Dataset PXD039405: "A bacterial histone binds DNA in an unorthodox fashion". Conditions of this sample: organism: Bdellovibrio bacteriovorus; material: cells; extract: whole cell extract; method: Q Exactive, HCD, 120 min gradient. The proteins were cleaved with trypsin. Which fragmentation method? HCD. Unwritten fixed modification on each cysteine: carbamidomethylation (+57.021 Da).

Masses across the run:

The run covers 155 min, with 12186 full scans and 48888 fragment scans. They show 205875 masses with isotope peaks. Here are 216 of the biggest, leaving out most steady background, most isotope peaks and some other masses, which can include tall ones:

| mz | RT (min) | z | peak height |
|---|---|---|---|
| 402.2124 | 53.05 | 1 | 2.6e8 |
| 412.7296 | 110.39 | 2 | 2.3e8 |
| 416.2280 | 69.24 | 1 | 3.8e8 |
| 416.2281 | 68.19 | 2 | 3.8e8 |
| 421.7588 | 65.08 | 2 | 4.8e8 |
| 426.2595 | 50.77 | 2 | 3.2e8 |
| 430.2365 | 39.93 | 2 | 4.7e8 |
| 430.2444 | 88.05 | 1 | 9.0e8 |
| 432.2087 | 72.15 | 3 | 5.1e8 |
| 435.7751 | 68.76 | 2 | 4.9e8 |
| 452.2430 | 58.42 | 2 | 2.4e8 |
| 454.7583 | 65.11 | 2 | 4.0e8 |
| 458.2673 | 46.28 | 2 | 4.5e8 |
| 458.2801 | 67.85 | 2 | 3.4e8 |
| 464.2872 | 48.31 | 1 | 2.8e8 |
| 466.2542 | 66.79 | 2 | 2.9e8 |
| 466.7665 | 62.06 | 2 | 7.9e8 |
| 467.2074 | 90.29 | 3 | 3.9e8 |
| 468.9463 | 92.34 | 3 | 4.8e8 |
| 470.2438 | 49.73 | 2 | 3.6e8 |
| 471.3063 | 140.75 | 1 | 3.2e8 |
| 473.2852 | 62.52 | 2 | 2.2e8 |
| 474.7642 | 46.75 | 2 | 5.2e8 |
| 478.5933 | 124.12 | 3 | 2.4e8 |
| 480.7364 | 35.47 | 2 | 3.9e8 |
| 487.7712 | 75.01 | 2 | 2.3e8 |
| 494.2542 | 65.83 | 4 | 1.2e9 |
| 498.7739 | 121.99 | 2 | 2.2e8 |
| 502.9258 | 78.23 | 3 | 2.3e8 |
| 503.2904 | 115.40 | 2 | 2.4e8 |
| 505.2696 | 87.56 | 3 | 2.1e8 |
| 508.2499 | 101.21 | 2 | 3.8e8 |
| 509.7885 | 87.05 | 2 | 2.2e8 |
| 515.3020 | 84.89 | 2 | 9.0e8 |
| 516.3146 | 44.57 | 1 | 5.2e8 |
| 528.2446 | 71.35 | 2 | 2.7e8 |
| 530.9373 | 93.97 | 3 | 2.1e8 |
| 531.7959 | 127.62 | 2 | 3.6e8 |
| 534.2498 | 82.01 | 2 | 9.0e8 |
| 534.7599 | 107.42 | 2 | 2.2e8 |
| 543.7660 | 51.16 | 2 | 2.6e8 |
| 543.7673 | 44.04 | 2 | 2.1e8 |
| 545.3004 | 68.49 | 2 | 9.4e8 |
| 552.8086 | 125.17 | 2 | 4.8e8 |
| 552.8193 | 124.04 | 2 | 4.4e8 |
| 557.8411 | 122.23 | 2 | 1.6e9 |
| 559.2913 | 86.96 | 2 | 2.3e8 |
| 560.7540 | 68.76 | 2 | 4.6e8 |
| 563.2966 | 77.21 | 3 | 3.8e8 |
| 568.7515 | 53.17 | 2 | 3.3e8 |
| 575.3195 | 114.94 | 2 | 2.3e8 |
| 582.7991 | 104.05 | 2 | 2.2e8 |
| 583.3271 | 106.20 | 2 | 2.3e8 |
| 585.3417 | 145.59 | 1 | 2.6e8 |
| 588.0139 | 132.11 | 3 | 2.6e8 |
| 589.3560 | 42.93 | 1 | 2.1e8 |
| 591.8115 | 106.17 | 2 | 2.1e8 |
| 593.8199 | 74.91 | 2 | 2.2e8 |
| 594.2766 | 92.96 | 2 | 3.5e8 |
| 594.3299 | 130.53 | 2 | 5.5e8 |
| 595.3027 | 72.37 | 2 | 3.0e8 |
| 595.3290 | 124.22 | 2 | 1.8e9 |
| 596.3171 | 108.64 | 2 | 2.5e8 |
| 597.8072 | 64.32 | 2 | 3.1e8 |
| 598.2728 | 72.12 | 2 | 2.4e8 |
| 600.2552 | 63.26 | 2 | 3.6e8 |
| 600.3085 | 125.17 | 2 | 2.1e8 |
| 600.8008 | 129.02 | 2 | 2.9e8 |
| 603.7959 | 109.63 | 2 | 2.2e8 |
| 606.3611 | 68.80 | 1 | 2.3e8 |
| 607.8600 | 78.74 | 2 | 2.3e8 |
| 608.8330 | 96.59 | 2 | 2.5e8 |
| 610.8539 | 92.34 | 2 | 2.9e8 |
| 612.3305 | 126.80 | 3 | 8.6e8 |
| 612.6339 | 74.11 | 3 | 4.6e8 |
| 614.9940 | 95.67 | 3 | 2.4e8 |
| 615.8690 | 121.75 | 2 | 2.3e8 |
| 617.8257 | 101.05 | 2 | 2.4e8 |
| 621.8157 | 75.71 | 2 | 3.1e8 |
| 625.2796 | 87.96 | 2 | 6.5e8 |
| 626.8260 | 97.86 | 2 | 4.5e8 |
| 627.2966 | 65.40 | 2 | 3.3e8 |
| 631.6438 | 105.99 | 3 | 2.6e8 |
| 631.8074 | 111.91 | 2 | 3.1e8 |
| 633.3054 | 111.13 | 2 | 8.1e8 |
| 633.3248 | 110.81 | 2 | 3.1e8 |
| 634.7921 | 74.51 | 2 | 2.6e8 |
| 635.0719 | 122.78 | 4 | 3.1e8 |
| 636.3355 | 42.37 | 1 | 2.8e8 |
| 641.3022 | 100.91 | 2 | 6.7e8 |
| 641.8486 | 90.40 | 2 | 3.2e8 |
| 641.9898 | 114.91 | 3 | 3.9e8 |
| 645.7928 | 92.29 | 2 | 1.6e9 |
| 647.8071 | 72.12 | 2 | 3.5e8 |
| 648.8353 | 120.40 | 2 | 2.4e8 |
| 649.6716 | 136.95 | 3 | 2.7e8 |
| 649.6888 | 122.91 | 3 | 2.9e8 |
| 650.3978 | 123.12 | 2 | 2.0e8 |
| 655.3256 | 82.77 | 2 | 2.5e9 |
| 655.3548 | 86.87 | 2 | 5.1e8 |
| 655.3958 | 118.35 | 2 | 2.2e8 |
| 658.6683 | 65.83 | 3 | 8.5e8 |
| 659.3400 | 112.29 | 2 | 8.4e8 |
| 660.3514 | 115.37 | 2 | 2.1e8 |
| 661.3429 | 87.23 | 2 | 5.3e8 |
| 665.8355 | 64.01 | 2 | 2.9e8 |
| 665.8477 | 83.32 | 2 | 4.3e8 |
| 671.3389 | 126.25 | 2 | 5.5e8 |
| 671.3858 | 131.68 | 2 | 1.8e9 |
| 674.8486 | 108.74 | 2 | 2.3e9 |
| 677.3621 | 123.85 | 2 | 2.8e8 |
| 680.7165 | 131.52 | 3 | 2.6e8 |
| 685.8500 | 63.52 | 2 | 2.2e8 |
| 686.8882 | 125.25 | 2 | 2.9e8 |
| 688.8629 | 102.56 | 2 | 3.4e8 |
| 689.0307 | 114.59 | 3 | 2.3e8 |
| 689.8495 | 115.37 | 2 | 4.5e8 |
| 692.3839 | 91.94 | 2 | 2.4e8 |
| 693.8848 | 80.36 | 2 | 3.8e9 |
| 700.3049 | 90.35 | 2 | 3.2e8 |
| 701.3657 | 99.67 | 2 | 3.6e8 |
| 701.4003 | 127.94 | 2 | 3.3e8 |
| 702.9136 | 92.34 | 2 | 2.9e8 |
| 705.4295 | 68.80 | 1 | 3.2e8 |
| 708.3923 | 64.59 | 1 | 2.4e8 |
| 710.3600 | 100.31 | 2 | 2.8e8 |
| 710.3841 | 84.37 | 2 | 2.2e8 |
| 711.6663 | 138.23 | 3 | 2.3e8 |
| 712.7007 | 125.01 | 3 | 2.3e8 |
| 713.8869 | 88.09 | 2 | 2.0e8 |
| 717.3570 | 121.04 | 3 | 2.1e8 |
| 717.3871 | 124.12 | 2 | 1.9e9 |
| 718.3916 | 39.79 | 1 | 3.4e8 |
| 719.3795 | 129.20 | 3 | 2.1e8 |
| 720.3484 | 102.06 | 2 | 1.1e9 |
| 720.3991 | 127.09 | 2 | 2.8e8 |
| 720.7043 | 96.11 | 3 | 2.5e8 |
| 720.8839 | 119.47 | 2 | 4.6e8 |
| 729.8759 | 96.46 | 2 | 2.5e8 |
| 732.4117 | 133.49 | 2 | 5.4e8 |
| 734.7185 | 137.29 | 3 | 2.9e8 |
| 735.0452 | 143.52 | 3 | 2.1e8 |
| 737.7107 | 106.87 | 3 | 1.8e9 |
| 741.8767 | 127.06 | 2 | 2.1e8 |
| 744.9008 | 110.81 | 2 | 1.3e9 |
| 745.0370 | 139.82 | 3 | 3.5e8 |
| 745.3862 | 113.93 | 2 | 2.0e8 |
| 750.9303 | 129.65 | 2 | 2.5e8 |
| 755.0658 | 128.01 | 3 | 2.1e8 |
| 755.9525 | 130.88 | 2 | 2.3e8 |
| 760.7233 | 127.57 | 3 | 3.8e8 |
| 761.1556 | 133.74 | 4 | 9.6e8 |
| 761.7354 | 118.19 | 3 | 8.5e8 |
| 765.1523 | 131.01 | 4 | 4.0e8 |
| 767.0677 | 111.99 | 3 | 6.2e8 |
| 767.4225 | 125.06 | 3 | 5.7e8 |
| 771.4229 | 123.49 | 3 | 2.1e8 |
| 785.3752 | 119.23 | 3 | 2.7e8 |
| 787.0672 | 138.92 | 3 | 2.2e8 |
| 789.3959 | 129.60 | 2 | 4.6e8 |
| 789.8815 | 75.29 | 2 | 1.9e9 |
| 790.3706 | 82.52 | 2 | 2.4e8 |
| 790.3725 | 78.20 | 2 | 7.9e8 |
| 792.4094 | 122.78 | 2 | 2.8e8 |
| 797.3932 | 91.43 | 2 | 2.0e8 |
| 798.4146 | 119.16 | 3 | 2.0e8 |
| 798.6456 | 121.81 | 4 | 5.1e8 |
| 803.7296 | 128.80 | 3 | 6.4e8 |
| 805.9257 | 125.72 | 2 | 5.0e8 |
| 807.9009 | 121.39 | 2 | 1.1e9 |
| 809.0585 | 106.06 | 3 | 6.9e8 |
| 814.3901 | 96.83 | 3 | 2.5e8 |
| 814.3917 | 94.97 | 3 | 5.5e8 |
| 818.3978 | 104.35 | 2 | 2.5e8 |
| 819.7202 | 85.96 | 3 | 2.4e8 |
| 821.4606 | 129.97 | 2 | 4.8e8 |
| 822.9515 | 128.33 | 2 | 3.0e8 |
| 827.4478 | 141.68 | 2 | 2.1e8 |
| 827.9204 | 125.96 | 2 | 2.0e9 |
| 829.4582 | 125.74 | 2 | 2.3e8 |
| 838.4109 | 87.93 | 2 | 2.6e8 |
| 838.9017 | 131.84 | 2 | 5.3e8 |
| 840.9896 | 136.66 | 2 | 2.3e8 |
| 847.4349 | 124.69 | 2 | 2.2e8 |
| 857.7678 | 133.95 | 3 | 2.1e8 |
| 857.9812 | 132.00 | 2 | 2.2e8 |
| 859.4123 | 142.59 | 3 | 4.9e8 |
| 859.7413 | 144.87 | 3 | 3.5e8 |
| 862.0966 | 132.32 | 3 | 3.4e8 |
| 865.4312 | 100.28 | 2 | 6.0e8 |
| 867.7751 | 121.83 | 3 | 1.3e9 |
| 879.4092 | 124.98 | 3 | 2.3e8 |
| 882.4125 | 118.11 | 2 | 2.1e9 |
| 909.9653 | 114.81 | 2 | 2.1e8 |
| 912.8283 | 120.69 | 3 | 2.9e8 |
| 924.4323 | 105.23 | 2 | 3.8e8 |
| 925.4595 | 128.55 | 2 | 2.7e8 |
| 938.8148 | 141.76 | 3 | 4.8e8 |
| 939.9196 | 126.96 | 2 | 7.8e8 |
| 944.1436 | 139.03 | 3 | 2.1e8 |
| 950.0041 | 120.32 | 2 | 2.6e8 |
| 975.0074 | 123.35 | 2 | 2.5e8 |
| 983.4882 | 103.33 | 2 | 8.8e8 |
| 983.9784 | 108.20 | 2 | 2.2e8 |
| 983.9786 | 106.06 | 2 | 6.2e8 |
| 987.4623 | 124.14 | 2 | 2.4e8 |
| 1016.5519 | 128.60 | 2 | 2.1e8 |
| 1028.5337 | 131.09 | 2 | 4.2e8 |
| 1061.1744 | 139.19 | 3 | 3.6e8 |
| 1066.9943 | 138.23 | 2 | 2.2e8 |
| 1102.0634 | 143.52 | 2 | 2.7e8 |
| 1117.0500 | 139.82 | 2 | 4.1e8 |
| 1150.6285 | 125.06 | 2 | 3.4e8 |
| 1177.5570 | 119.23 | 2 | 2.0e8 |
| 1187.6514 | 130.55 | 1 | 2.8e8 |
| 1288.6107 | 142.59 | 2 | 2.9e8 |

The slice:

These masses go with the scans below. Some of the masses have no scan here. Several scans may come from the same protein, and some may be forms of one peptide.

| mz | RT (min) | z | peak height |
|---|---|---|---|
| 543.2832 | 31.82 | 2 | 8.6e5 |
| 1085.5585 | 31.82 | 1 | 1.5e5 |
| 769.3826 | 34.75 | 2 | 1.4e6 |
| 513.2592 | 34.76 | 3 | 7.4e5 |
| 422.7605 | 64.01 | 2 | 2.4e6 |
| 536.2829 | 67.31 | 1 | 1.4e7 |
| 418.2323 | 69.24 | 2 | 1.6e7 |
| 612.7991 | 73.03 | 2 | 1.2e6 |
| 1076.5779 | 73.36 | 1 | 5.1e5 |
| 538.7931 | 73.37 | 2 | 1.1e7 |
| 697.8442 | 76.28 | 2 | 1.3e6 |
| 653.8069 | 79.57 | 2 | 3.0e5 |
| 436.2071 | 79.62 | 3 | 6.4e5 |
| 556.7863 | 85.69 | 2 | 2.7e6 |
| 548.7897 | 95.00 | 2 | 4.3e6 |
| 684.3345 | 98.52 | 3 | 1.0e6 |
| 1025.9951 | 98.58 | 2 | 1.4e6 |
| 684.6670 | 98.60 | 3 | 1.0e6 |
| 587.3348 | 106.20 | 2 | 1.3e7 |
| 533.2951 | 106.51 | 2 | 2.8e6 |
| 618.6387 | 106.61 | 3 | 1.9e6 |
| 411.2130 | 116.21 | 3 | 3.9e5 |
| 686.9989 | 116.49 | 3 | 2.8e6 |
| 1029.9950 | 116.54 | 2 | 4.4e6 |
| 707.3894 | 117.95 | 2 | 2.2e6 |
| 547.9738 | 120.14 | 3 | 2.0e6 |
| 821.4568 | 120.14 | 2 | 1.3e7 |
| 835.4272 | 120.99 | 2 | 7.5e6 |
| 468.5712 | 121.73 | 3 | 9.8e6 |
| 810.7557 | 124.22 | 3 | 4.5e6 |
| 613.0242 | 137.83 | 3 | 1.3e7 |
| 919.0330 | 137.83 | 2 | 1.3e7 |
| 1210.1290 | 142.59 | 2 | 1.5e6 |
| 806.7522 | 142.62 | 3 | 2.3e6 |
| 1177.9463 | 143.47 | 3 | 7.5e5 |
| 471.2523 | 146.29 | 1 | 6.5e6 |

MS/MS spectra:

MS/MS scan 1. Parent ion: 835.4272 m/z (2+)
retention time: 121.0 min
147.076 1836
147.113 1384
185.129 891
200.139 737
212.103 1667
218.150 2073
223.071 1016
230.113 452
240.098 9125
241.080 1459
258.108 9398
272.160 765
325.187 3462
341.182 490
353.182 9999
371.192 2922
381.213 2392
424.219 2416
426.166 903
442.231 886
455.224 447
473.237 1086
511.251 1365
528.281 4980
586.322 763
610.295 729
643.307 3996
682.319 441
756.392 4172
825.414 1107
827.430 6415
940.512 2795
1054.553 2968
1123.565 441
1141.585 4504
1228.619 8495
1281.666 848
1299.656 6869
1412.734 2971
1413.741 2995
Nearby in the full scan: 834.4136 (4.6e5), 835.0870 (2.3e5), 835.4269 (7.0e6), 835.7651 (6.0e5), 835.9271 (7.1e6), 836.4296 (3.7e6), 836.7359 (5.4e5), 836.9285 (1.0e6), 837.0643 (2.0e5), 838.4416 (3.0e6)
Matched peaks: y1 147.113, y2 218.150, y3 381.213, y4 528.281, y5 643.307, y6 756.392, y7 827.430, y8 940.512, y9 1054.553, y10 1141.585, y11 1228.619, y12 1299.656, y13 1412.734, b2 258.108, b3 371.192, b4 442.231, y2-18 200.139, b2-18 240.098, b2-17 241.080, b3-18 353.182, b4-18 424.219, b5-18 511.251, b8-18 825.414, a2 230.113, int LA 185.129, int LAS 272.160, int DFY 426.166, y13 isotope 1413.741
Rank 1: EQLASSNLALDFYAK (confident, 99%)
From: Phosphoribosylaminoimidazole carboxylase catalytic subunit (purE, Q6MIY6)

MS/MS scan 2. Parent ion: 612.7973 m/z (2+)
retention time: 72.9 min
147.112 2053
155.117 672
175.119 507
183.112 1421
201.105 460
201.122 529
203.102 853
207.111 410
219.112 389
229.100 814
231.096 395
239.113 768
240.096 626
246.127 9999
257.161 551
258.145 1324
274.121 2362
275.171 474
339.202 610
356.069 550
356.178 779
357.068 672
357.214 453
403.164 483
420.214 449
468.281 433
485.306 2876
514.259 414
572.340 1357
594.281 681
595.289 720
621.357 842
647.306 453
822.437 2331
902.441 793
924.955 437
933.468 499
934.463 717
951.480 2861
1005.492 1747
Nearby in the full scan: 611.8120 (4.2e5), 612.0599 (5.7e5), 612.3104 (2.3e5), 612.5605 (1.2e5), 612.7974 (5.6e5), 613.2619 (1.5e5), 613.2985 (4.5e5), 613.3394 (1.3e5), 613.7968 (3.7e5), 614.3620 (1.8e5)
Matched peaks: y1 147.112, y2 275.171, y4 485.306, y5 572.340, y7 822.437, y8 951.480, b2 274.121, b3 403.164, y2-18 257.161, y2-17 258.145, y4-17 468.281, y8-18 933.468, y8-17 934.463, a2 246.127, int PIQ 339.202
Rank 1: CLESYSPIQK (confident, 99%)
From: Phosphoribosylaminoimidazole carboxylase catalytic subunit (purE, Q6MIY6)

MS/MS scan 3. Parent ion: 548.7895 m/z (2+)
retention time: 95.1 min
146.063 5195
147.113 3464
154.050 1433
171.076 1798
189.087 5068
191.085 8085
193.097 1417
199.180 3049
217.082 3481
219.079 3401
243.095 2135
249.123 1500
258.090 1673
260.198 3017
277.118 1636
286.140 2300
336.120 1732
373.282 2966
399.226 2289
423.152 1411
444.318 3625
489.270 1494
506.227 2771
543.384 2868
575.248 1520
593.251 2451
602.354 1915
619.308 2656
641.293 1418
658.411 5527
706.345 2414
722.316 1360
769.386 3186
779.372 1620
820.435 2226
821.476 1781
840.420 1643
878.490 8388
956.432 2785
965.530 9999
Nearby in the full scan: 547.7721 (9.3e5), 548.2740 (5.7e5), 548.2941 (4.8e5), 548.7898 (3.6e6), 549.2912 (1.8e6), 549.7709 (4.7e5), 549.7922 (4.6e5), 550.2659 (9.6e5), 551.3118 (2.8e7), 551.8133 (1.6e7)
Matched peaks: y1 147.113, y2 260.198, y3 373.282, y4 444.318, y5 543.384, y6 658.411, y7 821.476, y8 878.490, y9 965.530, b2 219.079, b3-18 258.090, a2 191.085, int DVA 286.140, int GYD 336.120, int DVAL 399.226, int SGYD 423.152
Rank 1: MSGYDVALIK (confident, 99%)
From: imidazole glycerol-phosphate synthase (hisF, Q6MME3)

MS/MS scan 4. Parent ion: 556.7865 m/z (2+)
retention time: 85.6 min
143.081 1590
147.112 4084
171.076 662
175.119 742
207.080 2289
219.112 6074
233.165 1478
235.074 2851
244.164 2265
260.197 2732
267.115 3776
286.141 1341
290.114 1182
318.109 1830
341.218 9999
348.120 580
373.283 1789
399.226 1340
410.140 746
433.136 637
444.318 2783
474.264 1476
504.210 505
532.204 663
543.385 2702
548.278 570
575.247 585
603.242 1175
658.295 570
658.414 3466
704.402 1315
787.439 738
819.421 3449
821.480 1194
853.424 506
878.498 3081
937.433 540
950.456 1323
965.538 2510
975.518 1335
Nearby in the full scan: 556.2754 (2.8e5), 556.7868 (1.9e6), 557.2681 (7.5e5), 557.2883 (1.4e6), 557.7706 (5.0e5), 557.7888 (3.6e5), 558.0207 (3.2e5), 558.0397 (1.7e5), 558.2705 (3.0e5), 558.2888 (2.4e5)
Relative to scan 3, this peptide measures about 15.99 Da heavier. Shared peaks include scan 3's y2, y3, y4, y5, y6, y7, y8 and y9. Shifted by that mass: that scan's b2 to 235.074.
Matched peaks: y1 147.112, y2 260.197, y3 373.283, y4 444.318, y5 543.385, y6 658.414, y7 821.480, y8 878.498, y9 965.538, b2 235.074, y9-18^2+ 474.264, b2-64 171.076, a2 207.080, parent-17^2+ 548.278, int DVA 286.141, int DVAL 399.226
Rank 1: M[Oxidation]SGYDVALIK (confident, 99%)
From: imidazole glycerol-phosphate synthase (hisF, Q6MME3)
Probably co-isolated: YMDYSLPPK (2+), giving y2 244.164, y3 341.218, b3 410.140, y6 704.402, y7 819.421

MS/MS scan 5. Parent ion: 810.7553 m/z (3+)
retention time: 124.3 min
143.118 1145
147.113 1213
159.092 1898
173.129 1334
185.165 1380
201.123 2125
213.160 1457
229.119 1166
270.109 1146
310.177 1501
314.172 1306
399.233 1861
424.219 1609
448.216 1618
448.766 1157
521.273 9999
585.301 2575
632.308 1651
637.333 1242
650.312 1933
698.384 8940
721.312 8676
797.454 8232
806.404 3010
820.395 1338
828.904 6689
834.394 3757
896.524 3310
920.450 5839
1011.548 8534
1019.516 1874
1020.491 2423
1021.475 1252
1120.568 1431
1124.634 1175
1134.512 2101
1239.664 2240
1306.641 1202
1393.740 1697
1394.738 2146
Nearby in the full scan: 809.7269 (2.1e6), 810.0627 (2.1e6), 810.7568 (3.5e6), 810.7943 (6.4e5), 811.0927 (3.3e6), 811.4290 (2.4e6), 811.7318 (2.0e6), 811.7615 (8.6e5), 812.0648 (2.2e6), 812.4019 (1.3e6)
Matched peaks: y1 147.113, y2 310.177, y3 424.219, y4 521.273, y5 650.312, y7 806.404, y8 920.450, y9 1019.516, y10 1120.568, y12 1306.641, b5 585.301, b6 698.384, b7 797.454, b7^2+ 399.233, b8 896.524, b8^2+ 448.766, b9 1011.548, b10 1124.634, b11 1239.664, y5-18 632.308, b13-18 1393.740, int TV-28 173.129, int IV-28 185.165, int TV 201.123, int IV 213.160, int DI 229.119, int VVD 314.172, b13-18 isotope 1394.738
Rank 1: RADELIVVDIDATVNGVEPNYK (confident, 99%)
From: imidazole glycerol-phosphate synthase (hisF, Q6MME3)

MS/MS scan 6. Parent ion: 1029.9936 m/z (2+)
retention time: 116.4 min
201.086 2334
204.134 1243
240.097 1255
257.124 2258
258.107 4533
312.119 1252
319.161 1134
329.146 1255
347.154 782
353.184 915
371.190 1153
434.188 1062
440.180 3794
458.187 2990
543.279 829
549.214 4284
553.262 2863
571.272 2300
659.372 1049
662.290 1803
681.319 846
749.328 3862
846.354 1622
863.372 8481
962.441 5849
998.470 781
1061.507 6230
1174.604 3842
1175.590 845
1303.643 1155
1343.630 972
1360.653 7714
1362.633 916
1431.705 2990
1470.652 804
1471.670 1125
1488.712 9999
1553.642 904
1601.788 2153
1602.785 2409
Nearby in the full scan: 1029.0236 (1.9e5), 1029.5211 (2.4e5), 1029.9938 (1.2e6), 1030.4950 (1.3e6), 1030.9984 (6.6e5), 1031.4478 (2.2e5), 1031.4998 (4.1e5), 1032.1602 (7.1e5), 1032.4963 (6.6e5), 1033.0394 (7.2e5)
Matched peaks: y2 204.134, y3 319.161, y4 434.188, y5 549.214, y6 662.290, y7 749.328, y8 863.372, y9 962.441, y10 1061.507, y11 1174.604, y12 1303.643, y13 1360.653, y14 1431.705, y15 1488.712, y16 1601.788, b2 201.086, b4 458.187, b5 571.272, b10 998.470, y8-17 846.354, y13-17 1343.630, y15-17 1471.670, b3-18 312.119, b4-18 440.180, b5-18 553.262, b7-18 681.319, a5 543.279, int EQ-18 240.097, int EQ 258.107, int AEQ 329.146, int EQL 371.190, y16 isotope 1602.785
Rank 1: EAEQLGAGEIVVNSIDDDGK (confident, 99%)
From: imidazole glycerol-phosphate synthase (hisF, Q6MME3)

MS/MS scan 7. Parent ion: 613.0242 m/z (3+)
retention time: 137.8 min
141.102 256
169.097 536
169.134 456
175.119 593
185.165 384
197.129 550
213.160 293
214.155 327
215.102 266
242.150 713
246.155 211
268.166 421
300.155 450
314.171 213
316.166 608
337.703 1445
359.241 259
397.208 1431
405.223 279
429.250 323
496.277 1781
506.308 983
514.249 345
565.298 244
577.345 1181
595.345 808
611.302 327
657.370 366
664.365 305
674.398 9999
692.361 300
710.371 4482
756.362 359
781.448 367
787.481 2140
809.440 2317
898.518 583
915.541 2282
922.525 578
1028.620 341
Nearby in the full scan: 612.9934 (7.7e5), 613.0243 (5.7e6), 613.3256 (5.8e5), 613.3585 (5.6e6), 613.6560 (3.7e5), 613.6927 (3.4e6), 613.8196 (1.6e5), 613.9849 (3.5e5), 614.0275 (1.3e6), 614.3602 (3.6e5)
Matched peaks: y1 175.119, y2 246.155, y3 359.241, y4 506.308, y5 577.345, y6 674.398, y6^2+ 337.703, y7 787.481, y8 915.541, y9 1028.620, b2 197.129, b3 268.166, b4 397.208, b5 496.277, b6 595.345, b7 710.371, b8 809.440, b9 922.525, y6-17 657.370, y8-17 898.518, b7-18 692.361, a2 169.134, a8 781.448, int PA-28 141.102, int PA 169.097, int VI-28 185.165, int VI 213.160, int IQ-28 214.155, int VD 215.102, int IQ 242.150, int VAE 300.155, int VVD 314.171, int PAF 316.166, int LPAF 429.250
Rank 1: PVAEVVDVIQLPAFLAR (fairly confident, 90%)
From: 2-dehydro-3-deoxyphosphooctonate aldolase (kdsA, P61653)

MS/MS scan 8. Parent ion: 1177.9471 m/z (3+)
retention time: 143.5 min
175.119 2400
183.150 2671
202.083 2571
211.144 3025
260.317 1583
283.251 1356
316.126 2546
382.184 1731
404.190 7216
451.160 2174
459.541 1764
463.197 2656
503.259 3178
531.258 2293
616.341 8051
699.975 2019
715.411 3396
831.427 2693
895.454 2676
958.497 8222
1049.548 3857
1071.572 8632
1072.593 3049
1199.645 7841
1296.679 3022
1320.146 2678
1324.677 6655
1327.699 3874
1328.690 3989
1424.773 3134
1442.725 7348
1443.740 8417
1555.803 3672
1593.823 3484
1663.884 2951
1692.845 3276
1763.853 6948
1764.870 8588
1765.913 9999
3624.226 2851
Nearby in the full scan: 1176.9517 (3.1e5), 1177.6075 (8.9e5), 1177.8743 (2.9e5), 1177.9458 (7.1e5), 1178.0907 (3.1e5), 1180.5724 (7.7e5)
Matched peaks: y1 175.119, y3 404.190, y4 503.259, y5 616.341, y6 715.411, y8 958.497, y9 1071.572, y10 1199.645, y12 1327.699, y13 1442.725, y14 1555.803, b9 1049.548, b14 1692.845, b15 1763.853, b8-17 895.454, int PI-28 183.150, int PI 211.144, y13 isotope 1443.740, b15 isotope 1764.870
Rank 1: ALTQQELQHFVSYFAPILDGAQLQDVLVNDR via the M+3 peak (fairly confident, 90%)
From: Putative fibronectin/fibrinogen-binding protein (Bd1021, Q6MP44)

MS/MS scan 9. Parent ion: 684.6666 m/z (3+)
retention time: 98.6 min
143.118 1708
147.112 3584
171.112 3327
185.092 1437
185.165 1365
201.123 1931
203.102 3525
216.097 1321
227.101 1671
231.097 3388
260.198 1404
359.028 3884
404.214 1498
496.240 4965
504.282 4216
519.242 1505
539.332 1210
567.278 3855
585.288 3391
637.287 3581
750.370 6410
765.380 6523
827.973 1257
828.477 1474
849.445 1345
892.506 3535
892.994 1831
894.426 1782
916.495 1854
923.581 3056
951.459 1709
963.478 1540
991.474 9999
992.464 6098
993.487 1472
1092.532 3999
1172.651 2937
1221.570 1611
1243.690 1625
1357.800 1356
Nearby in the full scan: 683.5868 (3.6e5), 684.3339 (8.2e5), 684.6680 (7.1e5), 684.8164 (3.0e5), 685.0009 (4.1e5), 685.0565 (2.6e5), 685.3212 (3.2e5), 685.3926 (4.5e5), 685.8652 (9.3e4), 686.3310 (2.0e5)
Matched peaks: y1 147.112, y4 404.214, y5 519.242, y7 765.380, y8 894.426, y9 991.474, y9^2+ 496.240, y10 1092.532, y11 1221.570, b2 231.097, y2-17 201.123, b6-18 585.288, a2 203.102, int PE 227.101
Rank 1: TETATVVQETPEFVDEGAK via the M+1 peak (confident, 99%)
From: Uncharacterized protein (Bd0214, Q6MR82)

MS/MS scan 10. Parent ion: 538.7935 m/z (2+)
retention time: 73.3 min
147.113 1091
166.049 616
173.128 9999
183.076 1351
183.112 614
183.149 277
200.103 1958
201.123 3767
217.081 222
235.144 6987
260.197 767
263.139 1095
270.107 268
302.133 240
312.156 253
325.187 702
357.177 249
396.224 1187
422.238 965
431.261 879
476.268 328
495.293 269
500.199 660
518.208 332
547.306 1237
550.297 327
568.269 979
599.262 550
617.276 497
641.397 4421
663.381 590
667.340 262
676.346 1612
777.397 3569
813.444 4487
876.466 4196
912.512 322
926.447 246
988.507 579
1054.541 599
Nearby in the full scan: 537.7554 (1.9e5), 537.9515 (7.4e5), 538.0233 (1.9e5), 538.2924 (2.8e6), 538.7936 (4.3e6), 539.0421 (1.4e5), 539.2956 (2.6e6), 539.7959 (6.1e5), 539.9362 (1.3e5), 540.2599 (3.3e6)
Matched peaks: y1 147.113, y4 431.261, y6 641.397, y8 813.444, y9 912.512, b2 263.139, a2 235.144, int GDP 270.107, int PIN 325.187, int PINA 396.224, int PINAV 495.293
Rank 1: YVGDPINAVK via the M+1 peak (confident, 99%)
From: imidazole glycerol-phosphate synthase (hisF, Q6MME3)

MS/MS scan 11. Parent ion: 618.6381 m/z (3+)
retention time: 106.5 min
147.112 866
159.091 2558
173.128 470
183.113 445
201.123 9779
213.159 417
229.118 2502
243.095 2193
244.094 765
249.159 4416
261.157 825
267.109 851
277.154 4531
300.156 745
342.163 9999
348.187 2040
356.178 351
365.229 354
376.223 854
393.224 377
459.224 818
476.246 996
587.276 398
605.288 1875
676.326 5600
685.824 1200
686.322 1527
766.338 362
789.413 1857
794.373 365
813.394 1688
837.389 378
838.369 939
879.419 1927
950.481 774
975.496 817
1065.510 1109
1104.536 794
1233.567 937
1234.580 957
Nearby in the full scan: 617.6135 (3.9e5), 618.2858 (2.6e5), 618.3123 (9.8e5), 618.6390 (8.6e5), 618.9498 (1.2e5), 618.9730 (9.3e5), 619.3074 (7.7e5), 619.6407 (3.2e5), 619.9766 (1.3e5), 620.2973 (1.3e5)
Matched peaks: y1 147.112, y3 261.157, y4 348.187, y5 476.246, y6 605.288, y7 676.326, y8 789.413, y9 975.496, y10 1104.536, y11 1233.567, y12^2+ 685.824, y15^2+ 813.394, b2 229.118, b3 300.156, b8 879.419, b9 1065.510, y5-17 459.224, y6-18 587.276, a2 201.123, int HE 267.109, int AAIH 393.224, imm W 159.091, y12^2+ isotope 686.322, y11 isotope 1234.580
Rank 1: DLAAIHEEWLAEQSGGK (confident, 99%)
From: Putative fibronectin/fibrinogen-binding protein (Bd1021, Q6MP44)

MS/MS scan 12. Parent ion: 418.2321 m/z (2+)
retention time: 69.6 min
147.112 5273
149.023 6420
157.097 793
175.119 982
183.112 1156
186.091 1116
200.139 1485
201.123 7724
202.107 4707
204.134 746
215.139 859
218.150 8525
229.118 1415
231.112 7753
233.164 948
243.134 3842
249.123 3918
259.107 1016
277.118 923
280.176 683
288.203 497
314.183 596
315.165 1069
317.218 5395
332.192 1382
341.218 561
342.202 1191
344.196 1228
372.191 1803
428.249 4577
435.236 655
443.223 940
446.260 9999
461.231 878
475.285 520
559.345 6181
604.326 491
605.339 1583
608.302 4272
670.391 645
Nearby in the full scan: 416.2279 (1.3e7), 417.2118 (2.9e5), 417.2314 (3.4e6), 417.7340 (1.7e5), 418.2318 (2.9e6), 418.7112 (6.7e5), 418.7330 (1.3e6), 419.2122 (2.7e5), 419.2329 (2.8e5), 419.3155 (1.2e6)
Matched peaks: y1 147.112, y2 218.150, y3 317.218, y4 446.260, y5 559.345, y5^2+ 280.176, b2 277.118, y2-18 200.139, y2-17 201.123, y4-18 428.249, b2-18 259.107, b3-18 372.191, a2 249.123, int IE-28 215.139, int EV 229.118, int IE 243.134, int IEV 342.202
Rank 1: EFIEVAK (confident, 99%)
From: imidazole glycerol-phosphate synthase (hisF, Q6MME3)

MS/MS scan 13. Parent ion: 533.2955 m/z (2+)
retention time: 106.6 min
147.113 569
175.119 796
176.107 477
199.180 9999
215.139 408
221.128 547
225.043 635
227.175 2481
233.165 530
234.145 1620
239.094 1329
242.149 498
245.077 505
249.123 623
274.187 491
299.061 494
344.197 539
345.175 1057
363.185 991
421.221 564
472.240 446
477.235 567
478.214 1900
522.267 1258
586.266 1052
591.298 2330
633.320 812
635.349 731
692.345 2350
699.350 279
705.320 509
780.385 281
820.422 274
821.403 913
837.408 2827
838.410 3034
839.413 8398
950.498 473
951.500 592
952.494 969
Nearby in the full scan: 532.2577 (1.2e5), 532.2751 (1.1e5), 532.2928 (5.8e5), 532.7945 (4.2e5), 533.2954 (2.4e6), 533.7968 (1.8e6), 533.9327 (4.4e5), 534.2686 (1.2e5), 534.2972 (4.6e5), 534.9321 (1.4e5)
Matched peaks: y1 147.113, y2 234.145, y3 363.185, y4 478.214, y5 591.298, y6 692.345, y7 839.413, y8 952.494, b2 227.175, y3-18 345.175, y7-18 821.403, a2 199.180, int TL 215.139, int FT-28 221.128, int DE 245.077, int FT 249.123, int FTLD 477.235
Rank 1: LIFTLDESK (confident, 99%)
From: Uncharacterized protein (Bd0214, Q6MR82)

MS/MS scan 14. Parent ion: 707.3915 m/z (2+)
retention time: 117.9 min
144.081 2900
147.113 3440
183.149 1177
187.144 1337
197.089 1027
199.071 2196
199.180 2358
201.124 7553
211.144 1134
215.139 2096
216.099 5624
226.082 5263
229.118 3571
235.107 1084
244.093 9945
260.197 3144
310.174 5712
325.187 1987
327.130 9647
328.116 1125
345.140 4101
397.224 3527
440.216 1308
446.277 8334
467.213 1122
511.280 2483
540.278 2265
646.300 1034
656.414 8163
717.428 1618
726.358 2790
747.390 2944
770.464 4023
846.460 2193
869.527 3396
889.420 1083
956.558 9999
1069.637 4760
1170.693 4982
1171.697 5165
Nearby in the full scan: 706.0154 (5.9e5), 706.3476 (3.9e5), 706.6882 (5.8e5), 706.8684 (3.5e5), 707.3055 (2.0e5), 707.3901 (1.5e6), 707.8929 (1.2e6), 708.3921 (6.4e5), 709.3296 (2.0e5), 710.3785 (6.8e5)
Matched peaks: y1 147.113, y2 260.197, y3 446.277, y5 656.414, y6 770.464, y7 869.527, y8 956.558, y9 1069.637, y10 1170.693, b2 244.093, b3 345.140, b2-18 226.082, b3-18 327.130, b3-17 328.116, b4-18 440.216, a2 216.099, int PI-28 183.149, int TL-28 187.144, int LS 201.124, int PI 211.144, int TL 215.139, int NPI 325.187, int PIW 397.224, y10 isotope 1171.697
Rank 1: NETLSVNPIWIK (confident, 99%)
From: Uncharacterized protein (Bd0114, Q6MRH0)

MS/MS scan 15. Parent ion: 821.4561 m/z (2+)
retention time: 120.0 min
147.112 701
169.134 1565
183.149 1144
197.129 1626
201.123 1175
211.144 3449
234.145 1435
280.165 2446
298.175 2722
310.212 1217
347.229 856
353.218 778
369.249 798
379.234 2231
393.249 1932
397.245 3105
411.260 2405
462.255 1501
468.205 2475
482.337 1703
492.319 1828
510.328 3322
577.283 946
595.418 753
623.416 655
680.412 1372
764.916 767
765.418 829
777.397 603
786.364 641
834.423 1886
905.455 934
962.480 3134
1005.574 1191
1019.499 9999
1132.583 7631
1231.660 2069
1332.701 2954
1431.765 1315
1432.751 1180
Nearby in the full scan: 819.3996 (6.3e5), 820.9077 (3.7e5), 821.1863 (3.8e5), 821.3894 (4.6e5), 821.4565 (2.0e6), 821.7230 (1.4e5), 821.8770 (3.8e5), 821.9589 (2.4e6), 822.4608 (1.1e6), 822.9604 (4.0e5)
Matched peaks: y1 147.112, y2 234.145, y3 347.229, y4 462.255, y5 577.283, y7 777.397, y8 834.423, y9 905.455, y10 962.480, y11 1019.499, y12 1132.583, y13 1231.660, y14 1332.701, y15 1431.765, y16^2+ 764.916, b2 211.144, b3 310.212, b4 411.260, b5 510.328, b6 623.416, b4-18 393.249, b5-18 492.319, a2 183.149, a5 482.337, a6 595.418, int PV-28 169.134, int PV 197.129, int VT 201.123, int PVT-18 280.165, int PVT 298.175, int PVTV 397.245, y16^2+ isotope 765.418
Rank 1: IPVTVLGGAGSLDDISK (confident, 99%)
From: imidazole glycerol-phosphate synthase (hisF, Q6MME3)

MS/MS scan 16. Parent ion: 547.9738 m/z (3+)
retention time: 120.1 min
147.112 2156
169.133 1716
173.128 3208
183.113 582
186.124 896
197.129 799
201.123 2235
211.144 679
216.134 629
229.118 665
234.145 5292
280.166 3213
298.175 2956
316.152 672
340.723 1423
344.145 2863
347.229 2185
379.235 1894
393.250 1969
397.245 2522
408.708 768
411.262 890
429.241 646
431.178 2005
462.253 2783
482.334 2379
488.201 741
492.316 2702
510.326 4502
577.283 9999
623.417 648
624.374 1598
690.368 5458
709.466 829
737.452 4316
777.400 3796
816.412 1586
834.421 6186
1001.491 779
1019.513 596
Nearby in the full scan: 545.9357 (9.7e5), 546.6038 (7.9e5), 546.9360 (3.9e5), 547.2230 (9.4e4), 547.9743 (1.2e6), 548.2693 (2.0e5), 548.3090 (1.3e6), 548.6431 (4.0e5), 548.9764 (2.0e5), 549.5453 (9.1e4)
Same neutral mass as scan 15, in a different charge state and at about the same time. Recurring here: scan 15's y1, y2, y3, y4, y5, y7, y8 and y11.
Matched peaks: y1 147.112, y2 234.145, y3 347.229, y4 462.253, y5 577.283, y6 690.368, y7 777.400, y8 834.421, y11 1019.513, b2 211.144, b4 411.262, b5 510.326, b6 623.417, b8 737.452, y2-18 216.134, y8-18 816.412, y8-18^2+ 408.708, y11-18 1001.491, b4-18 393.250, b5-18 492.316, a5 482.334, a8 709.466, int PV-28 169.133, int VT-28 173.128, int VT-18 183.113, int PV 197.129, int VT 201.123, int LD 229.118, int PVT-18 280.166, int PVT 298.175, int SLD 316.152, int LDD 344.145, int PVTV 397.245, int SLDD 431.178
Rank 1: IPVTVLGGAGSLDDISK (confident, 99%)
From: imidazole glycerol-phosphate synthase (hisF, Q6MME3)

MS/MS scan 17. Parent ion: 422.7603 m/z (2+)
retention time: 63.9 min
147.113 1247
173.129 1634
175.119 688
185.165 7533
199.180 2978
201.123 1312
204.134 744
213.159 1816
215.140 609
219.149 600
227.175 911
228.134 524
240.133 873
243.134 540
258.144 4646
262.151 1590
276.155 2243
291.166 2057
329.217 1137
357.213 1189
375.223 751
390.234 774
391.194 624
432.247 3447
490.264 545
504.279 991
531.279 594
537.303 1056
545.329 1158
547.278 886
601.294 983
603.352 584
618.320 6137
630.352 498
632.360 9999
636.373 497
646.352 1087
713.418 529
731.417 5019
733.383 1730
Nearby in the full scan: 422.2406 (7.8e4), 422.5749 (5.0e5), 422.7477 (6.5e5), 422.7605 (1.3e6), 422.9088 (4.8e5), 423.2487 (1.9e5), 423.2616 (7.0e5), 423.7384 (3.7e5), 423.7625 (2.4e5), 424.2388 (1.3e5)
Matched peaks: y1 147.113, y2 276.155, y3 375.223, y4 432.247, y5 545.329, y6 632.360, b2 213.159, y2-18 258.144, y3-18 357.213, y7-18 713.418, a2 185.165, int SL-28 173.129, int SL 201.123
Rank 1: IVSLGVEK (confident, 99%)
From: imidazole glycerol-phosphate synthase (hisF, Q6MME3)

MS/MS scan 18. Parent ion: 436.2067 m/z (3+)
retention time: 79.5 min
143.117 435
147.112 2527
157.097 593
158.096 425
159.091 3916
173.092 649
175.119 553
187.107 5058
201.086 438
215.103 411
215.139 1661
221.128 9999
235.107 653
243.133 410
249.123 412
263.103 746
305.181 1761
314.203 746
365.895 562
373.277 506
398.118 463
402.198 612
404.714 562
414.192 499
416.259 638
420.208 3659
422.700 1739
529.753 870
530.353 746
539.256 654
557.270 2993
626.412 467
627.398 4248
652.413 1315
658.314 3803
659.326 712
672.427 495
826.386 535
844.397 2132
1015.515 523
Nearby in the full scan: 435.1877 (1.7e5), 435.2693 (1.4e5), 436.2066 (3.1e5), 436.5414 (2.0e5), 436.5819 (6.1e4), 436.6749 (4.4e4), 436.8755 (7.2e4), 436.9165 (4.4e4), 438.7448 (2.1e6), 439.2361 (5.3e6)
Matched peaks: y1 147.112, y3 305.181, y4 420.208, y5 557.270, y6 658.314, y7 844.397, y7^2+ 422.700, y9^2+ 529.753, b2 249.123, y4-18 402.198, y5-18 539.256, y7-18 826.386, a2 221.128, int DV-28 187.107, int DV 215.103, int FD-28 235.107, int FD 263.103, imm W 159.091
Rank 1: TFDVWTHN[Deamidated]GTK (confident, 99%)
From: imidazole glycerol-phosphate synthase (hisF, Q6MME3)

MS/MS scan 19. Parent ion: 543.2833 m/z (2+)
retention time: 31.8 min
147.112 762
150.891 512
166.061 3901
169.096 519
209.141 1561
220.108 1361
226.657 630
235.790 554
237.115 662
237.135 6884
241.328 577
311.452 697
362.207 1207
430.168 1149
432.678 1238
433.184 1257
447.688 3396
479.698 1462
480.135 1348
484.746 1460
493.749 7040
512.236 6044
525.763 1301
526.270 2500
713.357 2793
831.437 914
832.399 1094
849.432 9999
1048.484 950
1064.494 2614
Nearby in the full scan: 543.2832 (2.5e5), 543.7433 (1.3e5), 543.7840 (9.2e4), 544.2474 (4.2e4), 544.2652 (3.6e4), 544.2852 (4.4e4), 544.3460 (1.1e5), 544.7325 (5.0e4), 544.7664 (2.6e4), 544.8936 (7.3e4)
Matched peaks: y1 147.112, y3 362.207, y8 849.432, y9^2+ 493.749, b2 237.135, y8-17 832.399, y9-18^2+ 484.746, a2 209.141
Rank 1: VHGTLSENTK (fairly confident, 90%)
From: Uncharacterized protein (Bd0114, Q6MRH0)

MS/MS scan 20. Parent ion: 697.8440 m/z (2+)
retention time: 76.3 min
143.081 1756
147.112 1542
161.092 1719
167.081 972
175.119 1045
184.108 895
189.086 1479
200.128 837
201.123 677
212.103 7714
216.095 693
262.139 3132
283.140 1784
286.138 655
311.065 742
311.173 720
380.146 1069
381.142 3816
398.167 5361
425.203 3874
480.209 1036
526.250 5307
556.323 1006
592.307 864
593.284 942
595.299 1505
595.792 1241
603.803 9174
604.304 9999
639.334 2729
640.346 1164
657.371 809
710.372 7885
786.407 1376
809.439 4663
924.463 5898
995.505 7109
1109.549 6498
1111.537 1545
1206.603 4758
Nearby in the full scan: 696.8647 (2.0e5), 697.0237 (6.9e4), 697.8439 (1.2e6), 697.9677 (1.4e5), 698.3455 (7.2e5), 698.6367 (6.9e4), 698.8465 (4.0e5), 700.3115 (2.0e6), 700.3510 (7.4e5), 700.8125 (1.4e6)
Matched peaks: y1 147.112, y2 262.139, y3 425.203, y4 526.250, y5 639.334, y6 710.372, y7 809.439, y8 924.463, y9 995.505, y10 1109.549, y11 1206.603, y11^2+ 603.803, b2 189.086, b3 286.138, a2 161.092, int PN-28 184.108, int PN 212.103, int PNA 283.140, int TYD 380.146, int PNAD 398.167, y11^2+ isotope 604.304
Rank 1: STPNADVALTYDK (confident, 99%)
From: Uncharacterized protein (Bd0114, Q6MRH0)

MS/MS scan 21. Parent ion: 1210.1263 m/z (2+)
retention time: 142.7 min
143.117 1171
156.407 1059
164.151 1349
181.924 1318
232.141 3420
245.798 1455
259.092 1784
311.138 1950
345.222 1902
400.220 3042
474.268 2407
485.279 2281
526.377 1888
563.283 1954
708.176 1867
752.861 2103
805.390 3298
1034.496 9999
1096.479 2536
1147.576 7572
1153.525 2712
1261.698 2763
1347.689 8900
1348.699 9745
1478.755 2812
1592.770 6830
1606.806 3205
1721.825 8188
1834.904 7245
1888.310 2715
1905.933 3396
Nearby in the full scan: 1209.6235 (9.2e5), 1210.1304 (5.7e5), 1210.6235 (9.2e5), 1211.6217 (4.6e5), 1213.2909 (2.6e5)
Matched peaks: y2 232.141, y3 345.222, y4 474.268, y7 805.390, y9 1034.496, y10 1147.576, y12 1347.689, y13 1478.755, y14 1592.770, y15 1721.825, y16 1834.904, y17 1905.933, a2 143.117, int EE 259.092, y12 isotope 1348.699
Rank 1: VAISAAALENMSLITQMAEEIGR via the M+1 peak (confident, 99%)
From: imidazole glycerol-phosphate synthase (hisF, Q6MME3)

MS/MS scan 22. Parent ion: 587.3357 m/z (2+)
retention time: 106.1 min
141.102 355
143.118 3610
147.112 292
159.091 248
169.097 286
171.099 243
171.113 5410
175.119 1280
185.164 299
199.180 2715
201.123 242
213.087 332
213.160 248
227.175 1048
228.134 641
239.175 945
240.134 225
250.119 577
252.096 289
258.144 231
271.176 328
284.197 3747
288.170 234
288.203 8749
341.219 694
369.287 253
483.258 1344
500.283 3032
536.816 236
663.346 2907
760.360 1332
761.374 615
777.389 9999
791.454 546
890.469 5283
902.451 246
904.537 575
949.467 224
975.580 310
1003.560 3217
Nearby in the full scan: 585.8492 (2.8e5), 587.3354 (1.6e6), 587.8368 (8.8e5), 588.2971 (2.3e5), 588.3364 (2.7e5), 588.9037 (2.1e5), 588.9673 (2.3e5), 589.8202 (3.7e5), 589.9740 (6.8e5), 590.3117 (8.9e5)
Matched peaks: y1 175.119, y2 288.203, y4 500.283, y5 663.346, y6 777.389, y7 890.469, y8 1003.560, b2 171.113, b3 284.197, y2-17 271.176, y4-17 483.258, y6-17 760.360, a2 143.118, int VL-28 185.164, int LI-28 199.180, int PD 213.087, int VL 213.160, int LI 227.175, int IN 228.134, int LIN 341.219
Rank 1: AVLINYPDLR (confident, 99%)
From: imidazole glycerol-phosphate synthase (hisF, Q6MME3)

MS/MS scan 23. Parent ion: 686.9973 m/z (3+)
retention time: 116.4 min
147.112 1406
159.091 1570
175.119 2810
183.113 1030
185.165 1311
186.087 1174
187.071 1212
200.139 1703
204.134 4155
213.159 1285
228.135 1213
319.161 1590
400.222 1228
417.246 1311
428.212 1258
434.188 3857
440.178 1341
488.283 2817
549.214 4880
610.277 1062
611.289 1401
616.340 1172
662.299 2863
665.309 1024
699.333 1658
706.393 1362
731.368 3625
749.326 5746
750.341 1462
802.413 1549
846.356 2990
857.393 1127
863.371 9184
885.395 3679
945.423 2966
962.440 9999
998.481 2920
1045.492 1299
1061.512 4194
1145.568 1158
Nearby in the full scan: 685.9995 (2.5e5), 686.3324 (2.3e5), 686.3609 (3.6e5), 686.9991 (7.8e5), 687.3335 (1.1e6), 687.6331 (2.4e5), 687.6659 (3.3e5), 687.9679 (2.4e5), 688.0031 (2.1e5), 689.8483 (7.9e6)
Same neutral mass as scan 6, at another charge and at about the same time. The peaks in common include that scan's y3, y4, y5, y6, y7, y8, y9 and y10.
Matched peaks: y1 147.112, y2 204.134, y3 319.161, y4 434.188, y5 549.214, y6 662.299, y7 749.326, y8 863.371, y9 962.440, y10 1061.512, b7 699.333, b9 885.395, b10 998.481, y8-17 846.356, y9-17 945.423, b4-18 440.178, b6-18 610.277, a9 857.393, int IV-28 185.165, int GAG 186.087, int GE 187.071, int IV 213.159, int EQLG 428.212
Rank 1: EAEQLGAGEIVVNSIDDDGK (confident, 99%)
From: imidazole glycerol-phosphate synthase (hisF, Q6MME3)

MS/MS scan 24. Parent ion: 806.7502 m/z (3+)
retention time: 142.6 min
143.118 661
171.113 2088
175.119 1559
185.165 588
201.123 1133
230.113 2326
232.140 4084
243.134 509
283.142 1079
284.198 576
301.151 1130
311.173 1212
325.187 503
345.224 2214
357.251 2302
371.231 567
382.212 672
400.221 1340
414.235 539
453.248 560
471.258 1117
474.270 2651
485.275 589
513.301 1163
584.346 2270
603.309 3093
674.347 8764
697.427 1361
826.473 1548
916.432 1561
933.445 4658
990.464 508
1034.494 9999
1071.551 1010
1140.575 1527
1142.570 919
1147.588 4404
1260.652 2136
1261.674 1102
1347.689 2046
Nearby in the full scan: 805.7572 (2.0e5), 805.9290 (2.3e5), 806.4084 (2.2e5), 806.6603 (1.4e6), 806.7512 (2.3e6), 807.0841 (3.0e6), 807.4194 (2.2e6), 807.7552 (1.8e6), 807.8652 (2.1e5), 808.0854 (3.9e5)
Matched peaks: y1 175.119, y2 232.140, y3 345.224, y4 474.270, y5 603.309, y6 674.347, y8 933.445, y9 1034.494, y10 1147.588, y11 1260.652, y12 1347.689, b2 171.113, b3 284.198, b4 371.231, b6 513.301, b7 584.346, b8 697.427, b9 826.473, b11 1071.551, y8-17 916.432, b12-18 1140.575, a2 143.118, int IS 201.123, int TQ 230.113, int LE 243.134, int SAAA 301.151
Rank 1: VAISAAALENMSLITQMAEEIGR (confident, 99%)
From: imidazole glycerol-phosphate synthase (hisF, Q6MME3)

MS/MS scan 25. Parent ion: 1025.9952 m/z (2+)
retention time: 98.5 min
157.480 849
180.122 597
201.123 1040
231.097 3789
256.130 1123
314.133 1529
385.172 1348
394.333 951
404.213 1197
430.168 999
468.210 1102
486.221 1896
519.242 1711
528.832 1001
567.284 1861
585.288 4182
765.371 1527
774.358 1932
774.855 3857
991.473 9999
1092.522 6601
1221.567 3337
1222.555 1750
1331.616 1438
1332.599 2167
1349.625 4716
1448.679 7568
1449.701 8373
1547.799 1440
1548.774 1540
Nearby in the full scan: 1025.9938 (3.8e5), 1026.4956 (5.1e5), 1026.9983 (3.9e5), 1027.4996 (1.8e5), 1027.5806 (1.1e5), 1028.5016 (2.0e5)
Matched peaks: y4 404.213, y5 519.242, y7 765.371, y9 991.473, y10 1092.522, y11 1221.567, y12 1349.625, y13 1448.679, b2 231.097, y2-17 201.123, y12-18 1331.616, y12-17 1332.599, b3-18 314.133, b4-18 385.172, b5-18 486.221, b6-18 585.288
Rank 1: TETATVVQETPEFVDEGAK (confident, 99%)
From: Uncharacterized protein (Bd0214, Q6MR82)

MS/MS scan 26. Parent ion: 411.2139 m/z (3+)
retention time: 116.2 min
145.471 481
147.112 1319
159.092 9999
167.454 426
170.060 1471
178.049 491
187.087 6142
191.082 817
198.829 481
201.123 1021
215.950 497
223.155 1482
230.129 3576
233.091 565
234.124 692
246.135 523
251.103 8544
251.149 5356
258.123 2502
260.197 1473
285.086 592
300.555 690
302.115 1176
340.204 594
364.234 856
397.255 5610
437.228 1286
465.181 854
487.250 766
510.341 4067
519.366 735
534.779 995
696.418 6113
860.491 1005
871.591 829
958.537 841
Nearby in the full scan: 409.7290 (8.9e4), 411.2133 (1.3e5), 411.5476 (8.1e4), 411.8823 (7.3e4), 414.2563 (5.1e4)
Matched peaks: y1 147.112, y2 260.197, y3 397.255, y4 510.341, y5 696.418, b2 258.123, a2 230.129, int LH-28 223.155, int LH 251.149, int WD 302.115, int LHL 364.234, int WLH 437.228, imm W 159.092
Rank 1: AWDYWLHLK (confident, 99%)
From: Putative fibronectin/fibrinogen-binding protein (Bd1021, Q6MP44)

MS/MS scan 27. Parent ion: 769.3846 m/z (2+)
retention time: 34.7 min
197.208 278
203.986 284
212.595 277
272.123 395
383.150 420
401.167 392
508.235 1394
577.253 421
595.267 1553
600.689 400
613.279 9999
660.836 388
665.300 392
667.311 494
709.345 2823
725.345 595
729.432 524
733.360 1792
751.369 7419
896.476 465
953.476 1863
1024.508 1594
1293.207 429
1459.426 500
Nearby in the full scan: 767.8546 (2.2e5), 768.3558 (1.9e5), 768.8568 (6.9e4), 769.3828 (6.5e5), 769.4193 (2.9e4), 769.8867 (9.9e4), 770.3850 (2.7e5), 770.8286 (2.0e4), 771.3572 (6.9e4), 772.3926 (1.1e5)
Matched peaks: y5 667.311, y7 896.476, y8 953.476, y9 1024.508, b3 272.123, b4 401.167, y12-17^2+ 660.836, b4-18 383.150, b8-18 725.345
Rank 1: EAAEIAGTKPEHER (fairly confident, 90%)
From: Uncharacterized protein (Bd0114, Q6MRH0)

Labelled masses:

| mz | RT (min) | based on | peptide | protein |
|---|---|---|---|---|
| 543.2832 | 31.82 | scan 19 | VHGTLSENTK | Uncharacterized protein (Q6MRH0) |
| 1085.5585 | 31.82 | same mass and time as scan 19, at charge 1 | VHGTLSENTK | Uncharacterized protein (Q6MRH0) |
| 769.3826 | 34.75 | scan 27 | EAAEIAGTKPEHER | Uncharacterized protein (Q6MRH0) |
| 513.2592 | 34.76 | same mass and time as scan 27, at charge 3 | EAAEIAGTKPEHER | Uncharacterized protein (Q6MRH0) |
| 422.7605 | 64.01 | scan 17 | IVSLGVEK | hisF |
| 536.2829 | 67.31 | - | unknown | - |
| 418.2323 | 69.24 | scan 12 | EFIEVAK | hisF |
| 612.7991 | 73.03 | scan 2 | CLESYSPIQK | purE |
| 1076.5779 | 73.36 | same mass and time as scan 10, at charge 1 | YVGDPINAVK via the M+1 peak | hisF |
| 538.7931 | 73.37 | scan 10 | YVGDPINAVK via the M+1 peak | hisF |
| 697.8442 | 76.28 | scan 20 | STPNADVALTYDK | Uncharacterized protein (Q6MRH0) |
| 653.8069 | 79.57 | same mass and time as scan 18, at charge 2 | TFDVWTHN[Deamidated]GTK | hisF |
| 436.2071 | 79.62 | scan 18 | TFDVWTHN[Deamidated]GTK | hisF |
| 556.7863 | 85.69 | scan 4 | M[Oxidation]SGYDVALIK | hisF |
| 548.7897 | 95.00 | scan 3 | MSGYDVALIK | hisF |
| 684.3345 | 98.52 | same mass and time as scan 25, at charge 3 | TETATVVQETPEFVDEGAK | Uncharacterized protein (Q6MR82) |
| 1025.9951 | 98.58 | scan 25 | TETATVVQETPEFVDEGAK | Uncharacterized protein (Q6MR82) |
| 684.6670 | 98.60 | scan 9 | TETATVVQETPEFVDEGAK via the M+1 peak | Uncharacterized protein (Q6MR82) |
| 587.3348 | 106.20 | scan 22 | AVLINYPDLR | hisF |
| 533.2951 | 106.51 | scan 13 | LIFTLDESK | Uncharacterized protein (Q6MR82) |
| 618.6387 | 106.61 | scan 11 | DLAAIHEEWLAEQSGGK | Putative fibronectin/fibrinogen-binding protein (Q6MP44) |
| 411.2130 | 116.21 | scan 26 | AWDYWLHLK | Putative fibronectin/fibrinogen-binding protein (Q6MP44) |
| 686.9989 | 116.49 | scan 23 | EAEQLGAGEIVVNSIDDDGK | hisF |
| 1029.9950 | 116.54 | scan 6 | EAEQLGAGEIVVNSIDDDGK | hisF |
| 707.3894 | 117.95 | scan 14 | NETLSVNPIWIK | Uncharacterized protein (Q6MRH0) |
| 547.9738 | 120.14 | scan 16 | IPVTVLGGAGSLDDISK | hisF |
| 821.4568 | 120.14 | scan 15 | IPVTVLGGAGSLDDISK | hisF |
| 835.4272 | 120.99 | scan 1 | EQLASSNLALDFYAK | purE |
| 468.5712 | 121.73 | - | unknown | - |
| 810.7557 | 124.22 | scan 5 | RADELIVVDIDATVNGVEPNYK | hisF |
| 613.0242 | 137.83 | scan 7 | PVAEVVDVIQLPAFLAR | kdsA |
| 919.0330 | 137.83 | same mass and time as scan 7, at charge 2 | PVAEVVDVIQLPAFLAR | kdsA |
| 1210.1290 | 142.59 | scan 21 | VAISAAALENMSLITQMAEEIGR via the M+1 peak | hisF |
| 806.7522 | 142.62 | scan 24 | VAISAAALENMSLITQMAEEIGR | hisF |
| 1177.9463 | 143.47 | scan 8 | ALTQQELQHFVSYFAPILDGAQLQDVLVNDR via the M+3 peak | Putative fibronectin/fibrinogen-binding protein (Q6MP44) |
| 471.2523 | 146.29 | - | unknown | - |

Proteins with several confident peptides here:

- Scans 1 and 2: 2 peptides of Phosphoribosylaminoimidazole carboxylase catalytic subunit (purE, Q6MIY6). These scans cover residues 137-146 and 193-207 of its 237 residues.
- Scans 3, 4, 5, 6, 10, 12, 15, 16, 17, 18, 21, 22, 23 and 24: 10 peptides of imidazole glycerol-phosphate synthase (hisF, Q6MME3). These scans cover residues 28-37, 43-64, 92-122, 139-149, 154-190, 198-214 and 238-247 of its 259 residues.
- Scans 8, 11 and 26: 3 peptides of Putative fibronectin/fibrinogen-binding protein (Bd1021, Q6MP44). These scans cover residues 3-33, 158-174 and 333-341 of its 420 residues.
- Scans 9, 13 and 25: 2 peptides of Uncharacterized protein (Bd0214, Q6MR82). These scans cover residues 121-139 and 279-287 of its 288 residues.
- Scans 14, 19, 20 and 27: 4 peptides of Uncharacterized protein (Bd0114, Q6MRH0). These scans cover residues 72-84, 89-98, 119-132 and 141-152 of its 168 residues.